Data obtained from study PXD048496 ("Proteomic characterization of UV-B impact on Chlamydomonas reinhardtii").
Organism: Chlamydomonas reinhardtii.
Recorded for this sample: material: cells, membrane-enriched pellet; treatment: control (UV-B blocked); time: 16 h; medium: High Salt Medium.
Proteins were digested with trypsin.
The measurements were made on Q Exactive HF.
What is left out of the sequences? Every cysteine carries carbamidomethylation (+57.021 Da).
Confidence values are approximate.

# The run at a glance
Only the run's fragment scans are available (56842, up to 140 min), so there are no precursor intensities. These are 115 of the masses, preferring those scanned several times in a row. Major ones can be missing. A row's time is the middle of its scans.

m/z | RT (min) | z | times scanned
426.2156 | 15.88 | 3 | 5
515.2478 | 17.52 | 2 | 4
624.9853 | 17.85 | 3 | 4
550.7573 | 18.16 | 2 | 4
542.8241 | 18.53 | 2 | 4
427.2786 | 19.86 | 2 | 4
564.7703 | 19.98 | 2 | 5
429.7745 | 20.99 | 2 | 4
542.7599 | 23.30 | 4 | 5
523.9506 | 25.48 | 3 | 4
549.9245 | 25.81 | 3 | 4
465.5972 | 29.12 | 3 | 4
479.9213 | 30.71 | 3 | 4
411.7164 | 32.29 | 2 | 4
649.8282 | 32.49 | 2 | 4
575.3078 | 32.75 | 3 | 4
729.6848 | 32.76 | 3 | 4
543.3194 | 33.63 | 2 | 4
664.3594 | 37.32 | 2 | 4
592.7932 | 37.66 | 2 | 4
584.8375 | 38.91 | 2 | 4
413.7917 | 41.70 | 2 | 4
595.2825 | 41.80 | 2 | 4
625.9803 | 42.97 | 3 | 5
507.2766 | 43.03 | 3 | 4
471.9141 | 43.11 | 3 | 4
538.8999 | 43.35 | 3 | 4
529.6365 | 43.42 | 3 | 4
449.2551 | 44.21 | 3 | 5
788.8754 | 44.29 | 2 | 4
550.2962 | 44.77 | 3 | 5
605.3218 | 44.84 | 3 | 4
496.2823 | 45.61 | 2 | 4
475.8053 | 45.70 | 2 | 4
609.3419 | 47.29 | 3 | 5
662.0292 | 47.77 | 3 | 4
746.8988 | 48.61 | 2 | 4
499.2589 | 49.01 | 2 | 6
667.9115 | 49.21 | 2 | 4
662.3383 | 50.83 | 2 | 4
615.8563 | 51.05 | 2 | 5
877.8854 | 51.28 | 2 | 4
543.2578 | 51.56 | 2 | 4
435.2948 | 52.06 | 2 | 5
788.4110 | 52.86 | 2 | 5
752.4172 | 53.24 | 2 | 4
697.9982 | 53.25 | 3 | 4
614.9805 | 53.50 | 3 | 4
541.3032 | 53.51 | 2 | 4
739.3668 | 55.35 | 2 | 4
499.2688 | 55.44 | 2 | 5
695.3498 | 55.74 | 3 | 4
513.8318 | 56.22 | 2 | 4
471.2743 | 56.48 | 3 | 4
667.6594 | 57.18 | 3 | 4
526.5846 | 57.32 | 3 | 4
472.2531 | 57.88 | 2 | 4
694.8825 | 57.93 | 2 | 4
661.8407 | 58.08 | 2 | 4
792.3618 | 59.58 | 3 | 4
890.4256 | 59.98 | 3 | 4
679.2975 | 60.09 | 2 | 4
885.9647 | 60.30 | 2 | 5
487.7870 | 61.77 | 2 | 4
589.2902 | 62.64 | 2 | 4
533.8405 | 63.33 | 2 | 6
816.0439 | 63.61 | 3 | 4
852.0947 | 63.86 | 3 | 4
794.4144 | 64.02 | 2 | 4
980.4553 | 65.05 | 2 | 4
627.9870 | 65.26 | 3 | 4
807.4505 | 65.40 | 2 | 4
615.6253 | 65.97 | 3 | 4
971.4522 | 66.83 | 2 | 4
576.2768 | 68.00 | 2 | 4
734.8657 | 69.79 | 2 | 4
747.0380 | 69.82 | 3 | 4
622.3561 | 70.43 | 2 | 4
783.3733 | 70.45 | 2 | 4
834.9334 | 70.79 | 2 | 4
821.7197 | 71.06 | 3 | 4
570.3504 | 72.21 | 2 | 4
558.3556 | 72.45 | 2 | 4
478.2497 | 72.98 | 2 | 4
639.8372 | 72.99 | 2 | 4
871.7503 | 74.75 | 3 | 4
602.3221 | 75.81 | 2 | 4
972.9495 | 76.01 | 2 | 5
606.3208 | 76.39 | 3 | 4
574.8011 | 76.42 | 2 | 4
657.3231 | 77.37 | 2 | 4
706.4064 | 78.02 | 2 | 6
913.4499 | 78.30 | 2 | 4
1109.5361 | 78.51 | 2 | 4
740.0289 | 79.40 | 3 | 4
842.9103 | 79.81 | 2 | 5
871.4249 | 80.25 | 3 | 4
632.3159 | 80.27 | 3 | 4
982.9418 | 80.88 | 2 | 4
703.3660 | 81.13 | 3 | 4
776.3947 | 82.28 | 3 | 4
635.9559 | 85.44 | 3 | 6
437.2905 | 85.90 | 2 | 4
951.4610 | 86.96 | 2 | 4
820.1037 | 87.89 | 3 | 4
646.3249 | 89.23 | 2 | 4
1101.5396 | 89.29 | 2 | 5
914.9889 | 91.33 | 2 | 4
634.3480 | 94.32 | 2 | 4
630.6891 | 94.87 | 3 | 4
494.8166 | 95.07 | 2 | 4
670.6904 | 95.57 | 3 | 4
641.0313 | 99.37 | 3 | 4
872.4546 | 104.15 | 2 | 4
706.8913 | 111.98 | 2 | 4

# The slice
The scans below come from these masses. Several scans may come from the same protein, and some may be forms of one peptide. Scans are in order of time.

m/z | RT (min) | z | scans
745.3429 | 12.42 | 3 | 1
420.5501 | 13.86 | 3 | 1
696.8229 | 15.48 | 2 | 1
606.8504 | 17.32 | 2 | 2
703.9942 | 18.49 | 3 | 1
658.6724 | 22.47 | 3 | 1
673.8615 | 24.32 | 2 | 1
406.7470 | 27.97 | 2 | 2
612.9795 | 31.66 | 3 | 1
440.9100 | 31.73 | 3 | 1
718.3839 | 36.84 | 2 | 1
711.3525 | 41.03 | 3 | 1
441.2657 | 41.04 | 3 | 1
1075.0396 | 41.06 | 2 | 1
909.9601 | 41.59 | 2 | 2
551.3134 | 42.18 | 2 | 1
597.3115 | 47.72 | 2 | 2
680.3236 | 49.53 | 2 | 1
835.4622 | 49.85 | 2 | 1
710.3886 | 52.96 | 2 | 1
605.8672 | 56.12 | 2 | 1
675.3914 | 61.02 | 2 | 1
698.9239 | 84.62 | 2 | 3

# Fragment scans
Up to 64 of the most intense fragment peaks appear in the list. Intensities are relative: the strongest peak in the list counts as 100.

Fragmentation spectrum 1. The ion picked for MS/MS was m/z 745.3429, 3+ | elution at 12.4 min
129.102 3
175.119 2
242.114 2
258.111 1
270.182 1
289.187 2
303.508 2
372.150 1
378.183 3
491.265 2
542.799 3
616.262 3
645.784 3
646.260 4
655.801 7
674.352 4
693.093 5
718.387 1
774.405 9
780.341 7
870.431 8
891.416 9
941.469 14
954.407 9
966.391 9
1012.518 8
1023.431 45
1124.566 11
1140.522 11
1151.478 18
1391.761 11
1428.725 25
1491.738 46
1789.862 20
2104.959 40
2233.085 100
Match: VKQEEAAGGAAAGAGGECELCAK
ID confidence: 90%
Source protein: C3H1-type domain-containing protein (CHLRE_11g476200v5, A0A2K3D8C6)
What each peak is:
ion	m/z
y3	378.18
y4	491.27
y6	780.34
y8	966.39
y9	1023.43
y11	1151.48
b9	870.43
b10	941.47
b11	1012.52
y1-H2O	129.10

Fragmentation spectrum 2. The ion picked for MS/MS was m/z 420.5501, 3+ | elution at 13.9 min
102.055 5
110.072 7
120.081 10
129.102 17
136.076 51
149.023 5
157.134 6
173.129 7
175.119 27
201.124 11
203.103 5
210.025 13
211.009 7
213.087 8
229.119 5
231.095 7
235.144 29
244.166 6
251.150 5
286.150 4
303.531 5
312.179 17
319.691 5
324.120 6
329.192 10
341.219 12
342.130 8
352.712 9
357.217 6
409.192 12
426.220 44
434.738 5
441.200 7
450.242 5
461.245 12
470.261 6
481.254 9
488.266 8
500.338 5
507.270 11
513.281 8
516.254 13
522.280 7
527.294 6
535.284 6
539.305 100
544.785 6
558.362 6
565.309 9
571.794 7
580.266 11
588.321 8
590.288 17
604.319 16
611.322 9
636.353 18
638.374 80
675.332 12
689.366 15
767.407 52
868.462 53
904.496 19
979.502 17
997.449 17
Match: YVETEVLNHR
ID confidence: 99%
Source protein: Uncharacterized protein (CHLRE_06g292700v5, A8JFM9)
What each peak is:
ion	m/z
y1	175.12
y2	312.18
y3	426.22
y4	539.31
y5	638.37
y5++	319.69
y6	767.41
y7	868.46
y7++	434.74
y3-NH3	409.19
y4-NH3	522.28
y8-H2O	979.50
a2	235.14
int. VE-CO	201.12
int. ET-CO	203.10
int. ET-H2O	213.09
int. VE	229.12
int. ET	231.10
immonium E	102.06
immonium H	110.07
immonium Y	136.08

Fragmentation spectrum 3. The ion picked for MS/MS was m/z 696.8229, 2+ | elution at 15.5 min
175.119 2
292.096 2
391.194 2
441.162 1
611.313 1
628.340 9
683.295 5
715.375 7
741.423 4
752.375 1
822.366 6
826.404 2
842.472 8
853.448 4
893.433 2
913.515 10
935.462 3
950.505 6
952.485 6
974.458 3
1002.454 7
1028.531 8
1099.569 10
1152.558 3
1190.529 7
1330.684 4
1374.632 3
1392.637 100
Match: (-17.03)-QEAEIRYESER
ID confidence: 99%
Source protein: Uncharacterized protein (CHLRE_06g278125v5, A0A2K3DNX1)
What each peak is:
ion	m/z
y1	175.12
y3	391.19
y5	683.30
y7	952.49
y9	1152.56
b4	441.16
b8	1002.45
y6-NH3	822.37
y7-NH3	935.46
a8	974.46
parent	1392.64

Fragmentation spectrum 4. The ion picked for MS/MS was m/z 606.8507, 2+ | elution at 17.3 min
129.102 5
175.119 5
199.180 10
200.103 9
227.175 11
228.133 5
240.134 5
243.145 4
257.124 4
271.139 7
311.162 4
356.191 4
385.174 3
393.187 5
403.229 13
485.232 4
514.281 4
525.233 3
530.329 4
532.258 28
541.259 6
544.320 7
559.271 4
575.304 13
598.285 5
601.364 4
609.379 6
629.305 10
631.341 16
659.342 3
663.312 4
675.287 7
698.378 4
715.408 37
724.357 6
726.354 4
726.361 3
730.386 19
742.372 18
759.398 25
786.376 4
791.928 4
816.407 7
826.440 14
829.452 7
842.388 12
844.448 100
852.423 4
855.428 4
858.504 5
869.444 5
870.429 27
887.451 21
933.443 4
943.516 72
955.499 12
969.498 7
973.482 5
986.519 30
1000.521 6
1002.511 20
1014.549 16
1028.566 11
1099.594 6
Match: LLVQQVEGAQK
ID confidence: 99%
Source protein: RNA helicase (CHLRE_17g727700v5, A0A2K3CQR4)
What each peak is:
ion	m/z
y4	403.23
y6	631.34
y7	759.40
y8	887.45
y9	986.52
y10	1099.59
b2	227.18
y1-H2O	129.10
y7-NH3	742.37
y8-H2O	869.44
y8-NH3	870.43
y9-NH3	969.50
a2	199.18
int. GAQ	257.12
int. VQQ	356.19
int. QQVE	485.23
Probably co-isolated: AGAAVENAEIIR, 2+, precursor 607.33. Ions: y1 175.12, b3 200.10, b4 271.14, y4 530.33, y5 601.36, y6 715.41, y7 844.45, y8 943.52, y9 1014.55

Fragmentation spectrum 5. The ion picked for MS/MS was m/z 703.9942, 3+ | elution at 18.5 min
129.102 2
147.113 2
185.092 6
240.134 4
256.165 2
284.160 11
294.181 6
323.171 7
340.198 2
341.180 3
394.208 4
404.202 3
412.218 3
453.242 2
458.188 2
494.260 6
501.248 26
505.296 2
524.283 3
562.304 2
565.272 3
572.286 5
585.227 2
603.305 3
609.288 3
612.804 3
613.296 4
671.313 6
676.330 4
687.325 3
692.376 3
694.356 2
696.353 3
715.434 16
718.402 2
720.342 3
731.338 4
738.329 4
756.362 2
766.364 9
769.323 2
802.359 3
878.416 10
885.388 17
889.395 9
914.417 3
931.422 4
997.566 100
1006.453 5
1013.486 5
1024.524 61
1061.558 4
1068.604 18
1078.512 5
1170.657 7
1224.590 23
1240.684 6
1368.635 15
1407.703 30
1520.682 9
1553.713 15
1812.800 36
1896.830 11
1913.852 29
Match: VPTGSDGGAGSPNKFEDAEFK
ID confidence: 99%
Source protein: BAR domain-containing protein (CHLRE_09g392500v5, A8IZS7)
What each peak is:
ion	m/z
y1	147.11
y2	294.18
y4	494.26
y5	609.29
y6	738.33
y8	1013.49
y10	1224.59
y10++	612.80
y12	1368.64
y13++	720.34
y15	1553.71
y18	1812.80
y19	1913.85
b14++	613.30
y1-H2O	129.10
y19-NH3	1896.83
int. PNK	340.20
int. PTGSD	458.19
int. PNKFED	731.34

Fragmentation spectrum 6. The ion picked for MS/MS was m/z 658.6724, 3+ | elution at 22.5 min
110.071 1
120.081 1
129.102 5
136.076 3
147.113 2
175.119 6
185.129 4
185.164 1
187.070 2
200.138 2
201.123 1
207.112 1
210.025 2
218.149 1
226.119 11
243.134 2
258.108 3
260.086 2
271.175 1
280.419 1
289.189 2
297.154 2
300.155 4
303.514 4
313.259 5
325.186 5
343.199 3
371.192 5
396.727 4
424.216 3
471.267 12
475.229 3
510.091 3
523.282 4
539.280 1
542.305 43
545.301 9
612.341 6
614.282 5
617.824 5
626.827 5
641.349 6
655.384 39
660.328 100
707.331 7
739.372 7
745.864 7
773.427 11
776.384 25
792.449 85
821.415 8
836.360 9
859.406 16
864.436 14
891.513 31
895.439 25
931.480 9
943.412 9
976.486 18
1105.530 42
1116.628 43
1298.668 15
Match: LAGELADAKESLTEEQAAK
ID confidence: 99%
Source protein: Uncharacterized protein (CHLRE_06g278125v5, A0A2K3DNX1)
What each peak is:
ion	m/z
y1	147.11
y2	218.15
y3	289.19
y7	776.38
y9	976.49
y10	1105.53
y14++	745.86
y17++	895.44
b2	185.13
b4	371.19
y1-H2O	129.10
y2-H2O	200.14
y2-NH3	201.12
y3-H2O	271.18
b13-H2O++	641.35
a4	343.20

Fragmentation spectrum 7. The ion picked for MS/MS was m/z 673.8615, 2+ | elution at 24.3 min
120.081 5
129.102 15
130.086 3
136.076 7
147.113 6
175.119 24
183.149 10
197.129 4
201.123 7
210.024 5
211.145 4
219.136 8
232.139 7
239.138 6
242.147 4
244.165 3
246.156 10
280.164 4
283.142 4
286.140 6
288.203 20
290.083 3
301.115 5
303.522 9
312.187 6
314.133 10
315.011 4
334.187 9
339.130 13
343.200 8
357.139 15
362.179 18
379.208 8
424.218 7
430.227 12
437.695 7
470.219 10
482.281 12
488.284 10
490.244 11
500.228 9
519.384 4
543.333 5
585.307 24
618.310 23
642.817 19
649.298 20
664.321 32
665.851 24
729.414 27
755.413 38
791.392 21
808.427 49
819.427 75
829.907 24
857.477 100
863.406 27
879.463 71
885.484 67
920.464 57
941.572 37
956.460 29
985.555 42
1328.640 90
Match: (-17.03)-QLHQQQLLEAR
ID confidence: 99%
Source protein: TFIIS N-terminal domain-containing protein (CHLRE_10g441000v5, A0A2K3DAI6)
What each peak is:
ion	m/z
y1	175.12
y2	246.16
y4	488.28
y6	729.41
y7	857.48
y8	985.56
b3	362.18
b4	490.24
b5	618.31
b7++	430.23
a2	197.13
a3	334.19
int. LHQ	379.21

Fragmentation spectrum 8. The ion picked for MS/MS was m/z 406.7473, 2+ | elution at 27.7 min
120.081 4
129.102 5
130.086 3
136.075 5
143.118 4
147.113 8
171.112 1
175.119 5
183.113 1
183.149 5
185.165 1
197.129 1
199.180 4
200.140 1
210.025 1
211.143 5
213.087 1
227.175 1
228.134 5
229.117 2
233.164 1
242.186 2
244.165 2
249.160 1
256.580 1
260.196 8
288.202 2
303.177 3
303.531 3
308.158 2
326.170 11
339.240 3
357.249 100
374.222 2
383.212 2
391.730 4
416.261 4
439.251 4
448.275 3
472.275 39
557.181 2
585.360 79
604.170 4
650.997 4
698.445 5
Match: GGIIDPLK
ID confidence: 99%
Source protein: Mitochondrial chaperonin 60 (cpn60C, I2FKQ9)
What each peak is:
ion	m/z
y1	147.11
y2	260.20
y3	357.25
y4	472.28
y5	585.36
y6	698.45
b3	228.13
y1-H2O	129.10
y1-NH3	130.09
y2-H2O	242.19
y3-H2O	339.24
a3	200.14
int. GI-CO	143.12
int. GI	171.11
int. PL-CO	183.15
int. II-CO	199.18
int. PL	211.14
int. DP	213.09
int. II	227.18
int. ID	229.12
int. IDP	326.17
int. IIDP	439.25

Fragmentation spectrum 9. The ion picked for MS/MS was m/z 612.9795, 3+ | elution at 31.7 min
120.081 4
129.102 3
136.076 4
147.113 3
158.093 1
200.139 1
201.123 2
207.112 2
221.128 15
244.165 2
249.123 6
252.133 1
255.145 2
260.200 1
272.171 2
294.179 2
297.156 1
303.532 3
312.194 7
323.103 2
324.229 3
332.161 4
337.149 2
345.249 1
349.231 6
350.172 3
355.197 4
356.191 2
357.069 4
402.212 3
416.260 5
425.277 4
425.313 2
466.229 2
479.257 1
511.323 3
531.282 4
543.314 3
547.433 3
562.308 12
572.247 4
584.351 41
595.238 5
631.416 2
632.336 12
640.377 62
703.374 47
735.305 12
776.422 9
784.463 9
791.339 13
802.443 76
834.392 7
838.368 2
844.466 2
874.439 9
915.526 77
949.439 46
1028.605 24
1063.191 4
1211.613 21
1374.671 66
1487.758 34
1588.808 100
Match: TFTIYGNERDPGLTPR
ID confidence: 90%
Source protein: Uncharacterized protein (CHLRE_06g278125v5, A0A2K3DNX1)
What each peak is:
ion	m/z
y2	272.17
y6	640.38
y11	1211.61
y12	1374.67
y13	1487.76
y14	1588.81
b2	249.12
b3	350.17
y1-NH3	158.09
y2-NH3	255.15
y3-NH3	356.19
b3-H2O	332.16
a2	221.13
immonium F	120.08
immonium Y	136.08
Probably co-isolated: TPILVATDVAAR, 2+, precursor 613.86. Ions: b3 312.19, y4 416.26, b4 425.28, y6 632.34, y7 703.37, y8 802.44, y9 915.53, y10 1028.61

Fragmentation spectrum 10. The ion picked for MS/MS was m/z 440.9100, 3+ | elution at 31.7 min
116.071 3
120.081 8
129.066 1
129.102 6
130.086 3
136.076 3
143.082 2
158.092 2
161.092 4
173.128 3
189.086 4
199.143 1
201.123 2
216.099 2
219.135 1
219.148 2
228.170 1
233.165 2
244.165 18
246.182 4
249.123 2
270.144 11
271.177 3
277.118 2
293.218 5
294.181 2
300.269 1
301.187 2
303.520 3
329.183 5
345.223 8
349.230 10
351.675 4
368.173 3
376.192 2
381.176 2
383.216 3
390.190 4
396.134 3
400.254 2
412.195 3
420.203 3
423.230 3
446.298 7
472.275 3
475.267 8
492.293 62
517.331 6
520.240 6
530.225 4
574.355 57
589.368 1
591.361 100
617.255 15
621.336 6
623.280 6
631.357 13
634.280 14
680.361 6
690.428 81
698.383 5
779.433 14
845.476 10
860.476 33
Match: DKFENIGASLVK
ID confidence: 99%
Source protein: Mitochondrial chaperonin 60 (cpn60C, I2FKQ9)
What each peak is:
ion	m/z
y2	246.18
y4	446.30
y5	517.33
y6	574.36
b4	520.24
b5	634.28
y1-H2O	129.10
y1-NH3	130.09
y2-H2O	228.17
b5-NH3	617.26
immonium F	120.08
Probably co-isolated: STVVFGLR, 2+, precursor 439.76. Ions: b2 189.09, y3 345.22, y4 492.29, y5 591.36, y6 690.43

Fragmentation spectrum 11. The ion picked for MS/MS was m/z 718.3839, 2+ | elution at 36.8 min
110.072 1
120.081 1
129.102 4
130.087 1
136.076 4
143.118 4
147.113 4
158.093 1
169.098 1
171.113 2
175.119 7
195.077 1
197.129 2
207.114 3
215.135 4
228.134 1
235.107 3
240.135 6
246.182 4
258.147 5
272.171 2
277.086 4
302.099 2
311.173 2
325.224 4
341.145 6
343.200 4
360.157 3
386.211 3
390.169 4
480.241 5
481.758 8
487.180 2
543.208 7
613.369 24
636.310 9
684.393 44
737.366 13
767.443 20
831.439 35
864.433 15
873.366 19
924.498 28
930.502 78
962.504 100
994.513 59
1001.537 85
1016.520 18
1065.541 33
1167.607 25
Match: VGTLAYM(+15.99)APEVIR
ID confidence: 99%
Source protein: Uncharacterized protein (CHLRE_06g292700v5, A8JFM9)
What each peak is:
ion	m/z
y1	175.12
y5	613.37
y6	684.39
y7	831.44
y8	994.51
y9	1065.54
b3	258.15
y1-NH3	158.09
y7-CH4SO	767.44
y8-CH4SO	930.50
y9-CH4SO	1001.54
b3-H2O	240.14
a2	129.10
int. GTLA	343.20
immonium Y	136.08

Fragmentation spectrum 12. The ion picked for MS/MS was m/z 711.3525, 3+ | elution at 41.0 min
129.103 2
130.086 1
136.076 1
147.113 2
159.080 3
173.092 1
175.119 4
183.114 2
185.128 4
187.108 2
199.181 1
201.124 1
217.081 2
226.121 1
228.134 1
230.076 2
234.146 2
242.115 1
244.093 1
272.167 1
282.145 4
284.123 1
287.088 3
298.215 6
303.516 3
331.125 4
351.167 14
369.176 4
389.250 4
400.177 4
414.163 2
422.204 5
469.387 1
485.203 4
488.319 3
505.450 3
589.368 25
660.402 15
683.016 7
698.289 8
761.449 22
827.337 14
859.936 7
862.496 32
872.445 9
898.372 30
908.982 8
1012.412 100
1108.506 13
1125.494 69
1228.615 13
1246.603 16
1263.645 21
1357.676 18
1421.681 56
Match: (-17.03)-QVASATNDVAGDGTTTATVLTR
ID confidence: 90%
Source protein: Mitochondrial chaperonin 60 (cpn60C, I2FKQ9)
What each peak is:
ion	m/z
y1	175.12
y3	389.25
y4	488.32
y5	589.37
y6	660.40
y7	761.45
y8	862.50
y13	1263.65
b3	282.15
b4	369.18
b4-H2O	351.17
b5-H2O	422.20
a2	183.11
int. VAG	228.13
int. GDG	230.08
int. AGD	244.09
int. TND	331.13
Probably co-isolated: LAILNAECYAER, 2+, precursor 711.86. Ions: b2 185.13, y5 698.29, y6 827.34, y7 898.37, y8 1012.41, y9 1125.49

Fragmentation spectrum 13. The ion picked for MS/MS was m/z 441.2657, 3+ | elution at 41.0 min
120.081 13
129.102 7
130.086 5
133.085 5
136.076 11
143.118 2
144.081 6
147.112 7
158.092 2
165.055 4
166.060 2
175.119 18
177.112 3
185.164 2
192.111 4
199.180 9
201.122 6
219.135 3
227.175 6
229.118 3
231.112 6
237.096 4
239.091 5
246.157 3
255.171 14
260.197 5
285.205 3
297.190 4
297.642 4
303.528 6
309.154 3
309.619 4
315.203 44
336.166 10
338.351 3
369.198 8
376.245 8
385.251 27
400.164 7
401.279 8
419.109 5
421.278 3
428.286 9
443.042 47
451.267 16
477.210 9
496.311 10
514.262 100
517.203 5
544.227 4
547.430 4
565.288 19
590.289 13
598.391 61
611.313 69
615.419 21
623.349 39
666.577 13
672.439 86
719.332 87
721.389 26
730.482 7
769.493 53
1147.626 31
Match: RIEDPIGLLPAK
ID confidence: 99%
Source protein: Uncharacterized protein (CHLRE_06g278125v5, A0A2K3DNX1)
What each peak is:
ion	m/z
y1	147.11
y3	315.20
y4	428.29
y6	598.39
b4	514.26
b5	611.31
y1-H2O	129.10
y1-NH3	130.09
y2-NH3	201.12
y3-H2O	297.19

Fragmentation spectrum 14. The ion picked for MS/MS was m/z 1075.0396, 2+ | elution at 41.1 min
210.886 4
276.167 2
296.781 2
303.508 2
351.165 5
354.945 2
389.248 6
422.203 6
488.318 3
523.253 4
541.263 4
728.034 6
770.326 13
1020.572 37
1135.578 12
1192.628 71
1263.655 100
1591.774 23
Against scan 12, this peptide measures about 17.03 Da heavier. Recurring here: scan 12's y3, y4 and y13.
Match: QVASATNDVAGDGTTTATVLTR
ID confidence: 90%
Source protein: Mitochondrial chaperonin 60 (cpn60C, I2FKQ9)
What each peak is:
ion	m/z
y2	276.17
y3	389.25
y4	488.32
y10	1020.57
y11	1135.58
y12	1192.63
y13	1263.66
y16	1591.77
b6-NH3	541.26
b8-NH3	770.33

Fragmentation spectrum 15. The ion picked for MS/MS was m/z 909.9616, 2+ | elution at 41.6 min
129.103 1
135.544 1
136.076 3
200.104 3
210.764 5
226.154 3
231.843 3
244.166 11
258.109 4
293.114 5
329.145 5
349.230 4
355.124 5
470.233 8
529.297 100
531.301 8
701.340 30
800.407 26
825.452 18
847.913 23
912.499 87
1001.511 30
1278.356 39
Match: AAGEYEATLLVGDPSTPK
ID confidence: 90%
Source protein: Ribophorin II (CHLRE_08g368450v5, A0A2K3DH22)
What each peak is:
ion	m/z
y2	244.17
y5	529.30
y7	701.34
y8	800.41
b3	200.10
b4	329.15
y1-H2O	129.10
y2-H2O	226.15
b10-H2O	1001.51
int. AGE	258.11
int. EY	293.11
immonium Y	136.08

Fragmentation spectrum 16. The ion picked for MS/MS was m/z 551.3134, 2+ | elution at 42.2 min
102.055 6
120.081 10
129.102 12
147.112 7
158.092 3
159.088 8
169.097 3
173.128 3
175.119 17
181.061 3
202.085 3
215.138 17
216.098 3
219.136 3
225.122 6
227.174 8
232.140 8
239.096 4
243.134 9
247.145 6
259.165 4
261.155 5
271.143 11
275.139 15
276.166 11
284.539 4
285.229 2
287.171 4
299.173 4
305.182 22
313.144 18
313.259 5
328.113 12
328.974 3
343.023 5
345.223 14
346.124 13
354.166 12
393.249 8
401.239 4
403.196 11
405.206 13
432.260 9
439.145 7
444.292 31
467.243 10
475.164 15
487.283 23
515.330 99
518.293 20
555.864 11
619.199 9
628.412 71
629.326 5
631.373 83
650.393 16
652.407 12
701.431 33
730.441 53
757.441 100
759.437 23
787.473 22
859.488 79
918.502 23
Match: ELEVLLETR
ID confidence: 99%
Source protein: Uncharacterized protein (CHLRE_06g278125v5, A0A2K3DNX1)
What each peak is:
ion	m/z
y1	175.12
y2	276.17
y3	405.21
y4	518.29
y5	631.37
y6	730.44
y7	859.49
b2	243.13
y1-NH3	158.09
b2-H2O	225.12
b3-H2O	354.17
a1	102.06
a2	215.14

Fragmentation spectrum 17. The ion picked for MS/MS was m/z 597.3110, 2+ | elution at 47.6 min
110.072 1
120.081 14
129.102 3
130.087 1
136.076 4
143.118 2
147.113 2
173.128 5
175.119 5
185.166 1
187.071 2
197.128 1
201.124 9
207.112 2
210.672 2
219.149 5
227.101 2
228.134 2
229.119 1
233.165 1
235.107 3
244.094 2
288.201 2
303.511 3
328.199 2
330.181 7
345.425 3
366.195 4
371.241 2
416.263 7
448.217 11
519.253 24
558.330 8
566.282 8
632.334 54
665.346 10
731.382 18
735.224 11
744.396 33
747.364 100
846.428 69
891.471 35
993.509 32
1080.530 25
Match: LSFVDLAGSER
ID confidence: 98%
Source protein: Uncharacterized protein (CHLRE_06g278125v5, A0A2K3DNX1)
What each peak is:
ion	m/z
y1	175.12
y4	448.22
y5	519.25
y6	632.33
y7	747.36
y8	846.43
y9	993.51
y10	1080.53
b2	201.12
b3-H2O	330.18
a2	173.13
int. SF-CO	207.11
int. DL	229.12
int. SF	235.11
immonium F	120.08

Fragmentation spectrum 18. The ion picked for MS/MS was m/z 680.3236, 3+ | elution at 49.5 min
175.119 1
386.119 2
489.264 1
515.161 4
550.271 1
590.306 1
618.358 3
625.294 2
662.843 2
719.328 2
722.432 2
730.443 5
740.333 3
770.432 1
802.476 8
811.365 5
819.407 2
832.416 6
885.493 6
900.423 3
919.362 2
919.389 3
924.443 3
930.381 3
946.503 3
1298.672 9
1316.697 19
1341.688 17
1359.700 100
Match: AYM(+15.99)ETHVAPVIADYWEK
ID confidence: 90%
Source protein: Acyl-CoA oxidase (CHLRE_16g695100v5, A0A2K3CS90)
What each peak is:
ion	m/z
y4	625.29
y5	740.33
y6	811.37
y7	924.44
b8	919.39

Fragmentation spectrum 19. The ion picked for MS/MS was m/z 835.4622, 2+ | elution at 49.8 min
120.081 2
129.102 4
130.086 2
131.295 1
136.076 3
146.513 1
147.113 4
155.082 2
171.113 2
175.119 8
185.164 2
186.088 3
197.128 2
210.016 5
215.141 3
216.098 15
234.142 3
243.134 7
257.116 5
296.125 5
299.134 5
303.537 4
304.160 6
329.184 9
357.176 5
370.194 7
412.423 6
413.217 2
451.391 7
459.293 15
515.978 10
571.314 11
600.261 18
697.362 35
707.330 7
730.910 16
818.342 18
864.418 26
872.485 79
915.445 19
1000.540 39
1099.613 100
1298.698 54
Match: SQLELVQGDIQAQIK
ID confidence: 99%
Source protein: Uncharacterized protein (CHLRE_06g278125v5, A0A2K3DNX1)
What each peak is:
ion	m/z
y1	147.11
y4	459.29
y8	872.49
y9	1000.54
y10	1099.61
b2	216.10
b3	329.18
b5	571.31
y1-H2O	129.10
y1-NH3	130.09
int. QG	186.09
int. LE-CO	215.14
int. LE	243.13
int. DIQ	357.18

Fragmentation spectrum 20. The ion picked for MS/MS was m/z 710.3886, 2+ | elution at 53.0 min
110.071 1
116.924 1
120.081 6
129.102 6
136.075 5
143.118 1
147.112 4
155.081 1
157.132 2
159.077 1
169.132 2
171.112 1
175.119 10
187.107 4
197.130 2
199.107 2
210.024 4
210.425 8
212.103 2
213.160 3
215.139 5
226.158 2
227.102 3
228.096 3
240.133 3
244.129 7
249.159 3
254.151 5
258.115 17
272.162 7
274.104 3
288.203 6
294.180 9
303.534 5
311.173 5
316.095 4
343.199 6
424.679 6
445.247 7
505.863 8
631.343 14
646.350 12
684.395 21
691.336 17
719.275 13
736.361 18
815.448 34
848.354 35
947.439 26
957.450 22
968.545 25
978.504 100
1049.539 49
Against scan 11, the neutral mass is about 15.99 Da lighter. The peaks in common include that scan's y1 and y6. Shifted by that mass: scan 11's y7 to 815.45, y8 to 978.50, y9 to 1049.54.
Match: VGTLAYMAPEVIR
ID confidence: 99%
Source protein: Uncharacterized protein (CHLRE_06g292700v5, A8JFM9)
What each peak is:
ion	m/z
y1	175.12
y2	288.20
y6	684.40
y7	815.45
y8	978.50
y9	1049.54
b7	736.36
b3-H2O	240.13
a2	129.10
int. GT	159.08
int. PE-CO	199.11
int. VI	213.16
int. TL	215.14
int. PE	227.10
int. GTLA	343.20
immonium Y	136.08

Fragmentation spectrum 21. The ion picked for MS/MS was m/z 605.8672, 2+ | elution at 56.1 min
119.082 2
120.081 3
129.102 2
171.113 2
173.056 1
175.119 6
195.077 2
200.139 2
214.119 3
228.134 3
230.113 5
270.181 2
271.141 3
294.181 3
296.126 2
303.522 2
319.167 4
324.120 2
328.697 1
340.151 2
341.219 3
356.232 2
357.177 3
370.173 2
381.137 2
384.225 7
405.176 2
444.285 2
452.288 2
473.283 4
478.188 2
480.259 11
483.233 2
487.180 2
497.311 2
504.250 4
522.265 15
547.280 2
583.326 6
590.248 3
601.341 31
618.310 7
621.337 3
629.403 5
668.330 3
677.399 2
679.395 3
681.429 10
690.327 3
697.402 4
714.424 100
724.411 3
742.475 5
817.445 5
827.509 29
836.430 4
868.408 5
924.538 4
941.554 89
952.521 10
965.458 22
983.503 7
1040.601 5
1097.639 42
Match: IGVNIIQNALR
ID confidence: 99%
Source protein: Mitochondrial chaperonin 60 (cpn60C, I2FKQ9)
What each peak is:
ion	m/z
y1	175.12
y4	473.28
y5	601.34
y6	714.42
y7	827.51
y8	941.55
y10	1097.64
b2	171.11
b3	270.18
b4	384.23
b5	497.31
y6-NH3	697.40
int. NI-CO	200.14
int. VN	214.12
int. NI	228.13
int. GVN	271.14
int. NII	341.22
Probably co-isolated: DGALELTFPAEVCPHR, 3+, precursor 604.63. Ions: b2 173.06, b4 357.18, y5 668.33, y7 868.41, y8 965.46

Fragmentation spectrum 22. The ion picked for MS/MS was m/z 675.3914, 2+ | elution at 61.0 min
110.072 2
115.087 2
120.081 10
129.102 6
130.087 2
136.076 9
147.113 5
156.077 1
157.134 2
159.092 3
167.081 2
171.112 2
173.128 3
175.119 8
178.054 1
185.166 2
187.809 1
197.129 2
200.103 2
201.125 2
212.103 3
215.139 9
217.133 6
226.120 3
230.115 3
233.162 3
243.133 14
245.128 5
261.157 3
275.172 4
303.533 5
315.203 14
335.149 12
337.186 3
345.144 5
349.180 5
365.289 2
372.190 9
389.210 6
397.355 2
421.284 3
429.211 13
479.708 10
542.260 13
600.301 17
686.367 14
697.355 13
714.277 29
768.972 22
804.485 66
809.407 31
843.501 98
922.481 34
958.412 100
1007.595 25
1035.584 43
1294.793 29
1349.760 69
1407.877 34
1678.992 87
Match: no reliable match

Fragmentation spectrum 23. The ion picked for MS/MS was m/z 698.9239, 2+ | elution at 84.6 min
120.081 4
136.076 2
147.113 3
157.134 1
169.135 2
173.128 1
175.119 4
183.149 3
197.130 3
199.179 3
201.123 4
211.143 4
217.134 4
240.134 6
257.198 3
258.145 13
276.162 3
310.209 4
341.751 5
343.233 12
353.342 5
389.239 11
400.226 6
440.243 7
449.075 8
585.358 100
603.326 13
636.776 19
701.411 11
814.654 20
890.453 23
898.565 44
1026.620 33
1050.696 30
Match: ISGLQSLLPVLEK
ID confidence: 99%
Source protein: Mitochondrial chaperonin 60 (cpn60C, I2FKQ9)
What each peak is:
ion	m/z
y1	147.11
y3	389.24
y5	585.36
y8	898.57
y9	1026.62
b2	201.12
b3	258.15
b3-H2O	240.13
a2	173.13
int. PV-CO	169.14
int. LP-CO	183.15
int. PV	197.13
int. LP	211.14

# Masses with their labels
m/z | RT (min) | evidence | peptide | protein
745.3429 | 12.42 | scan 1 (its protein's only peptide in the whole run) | VKQEEAAGGAAAGAGGECELCAK | C3H1-type domain-containing protein (A0A2K3D8C6) (rests on one peptide)
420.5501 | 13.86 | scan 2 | YVETEVLNHR | Uncharacterized protein (A8JFM9)
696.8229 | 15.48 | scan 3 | (-17.03)-QEAEIRYESER | Uncharacterized protein (A0A2K3DNX1)
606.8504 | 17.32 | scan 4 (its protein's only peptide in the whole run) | LLVQQVEGAQK | RNA helicase (A0A2K3CQR4) (rests on one peptide)
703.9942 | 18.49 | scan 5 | VPTGSDGGAGSPNKFEDAEFK | BAR domain-containing protein (A8IZS7)
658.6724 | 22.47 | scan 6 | LAGELADAKESLTEEQAAK | Uncharacterized protein (A0A2K3DNX1)
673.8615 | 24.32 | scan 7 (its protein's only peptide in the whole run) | (-17.03)-QLHQQQLLEAR | TFIIS N-terminal domain-containing protein (A0A2K3DAI6) (rests on one peptide)
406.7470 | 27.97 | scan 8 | GGIIDPLK | cpn60C
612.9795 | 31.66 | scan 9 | TFTIYGNERDPGLTPR | Uncharacterized protein (A0A2K3DNX1)
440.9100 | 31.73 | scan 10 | DKFENIGASLVK | cpn60C
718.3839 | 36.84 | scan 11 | VGTLAYM(+15.99)APEVIR | Uncharacterized protein (A8JFM9)
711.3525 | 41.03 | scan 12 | (-17.03)-QVASATNDVAGDGTTTATVLTR | cpn60C
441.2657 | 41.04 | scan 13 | RIEDPIGLLPAK | Uncharacterized protein (A0A2K3DNX1)
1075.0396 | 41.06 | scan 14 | QVASATNDVAGDGTTTATVLTR | cpn60C
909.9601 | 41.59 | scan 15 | AAGEYEATLLVGDPSTPK | Ribophorin II (A0A2K3DH22)
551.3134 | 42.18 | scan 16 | ELEVLLETR | Uncharacterized protein (A0A2K3DNX1)
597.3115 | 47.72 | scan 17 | LSFVDLAGSER | Uncharacterized protein (A0A2K3DNX1)
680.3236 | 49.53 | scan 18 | AYM(+15.99)ETHVAPVIADYWEK | Acyl-CoA oxidase (A0A2K3CS90)
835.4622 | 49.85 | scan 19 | SQLELVQGDIQAQIK | Uncharacterized protein (A0A2K3DNX1)
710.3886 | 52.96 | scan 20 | VGTLAYMAPEVIR | Uncharacterized protein (A8JFM9)
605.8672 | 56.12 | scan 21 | IGVNIIQNALR | cpn60C
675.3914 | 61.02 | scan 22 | no label | -
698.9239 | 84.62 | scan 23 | ISGLQSLLPVLEK | cpn60C

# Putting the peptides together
- Scans 2, 11 and 20: 2 peptides of Uncharacterized protein (CHLRE_06g292700v5, A8JFM9). These scans cover residues 55-64 and 173-185 of its 372 residues.
- Scans 3, 6, 9, 13, 16, 17 and 19: 7 peptides of Uncharacterized protein (CHLRE_06g278125v5, A0A2K3DNX1). These scans cover residues 463-474, 604-633, 690-698, 746-760, 941-956 and 1083-1093 of its 1238 residues.
- Scans 8, 10, 12, 14, 21 and 23: 5 peptides of Mitochondrial chaperonin 60 (cpn60C, I2FKQ9). These scans cover residues 91-124, 254-266, 467-477 and 521-528 of its 571 residues.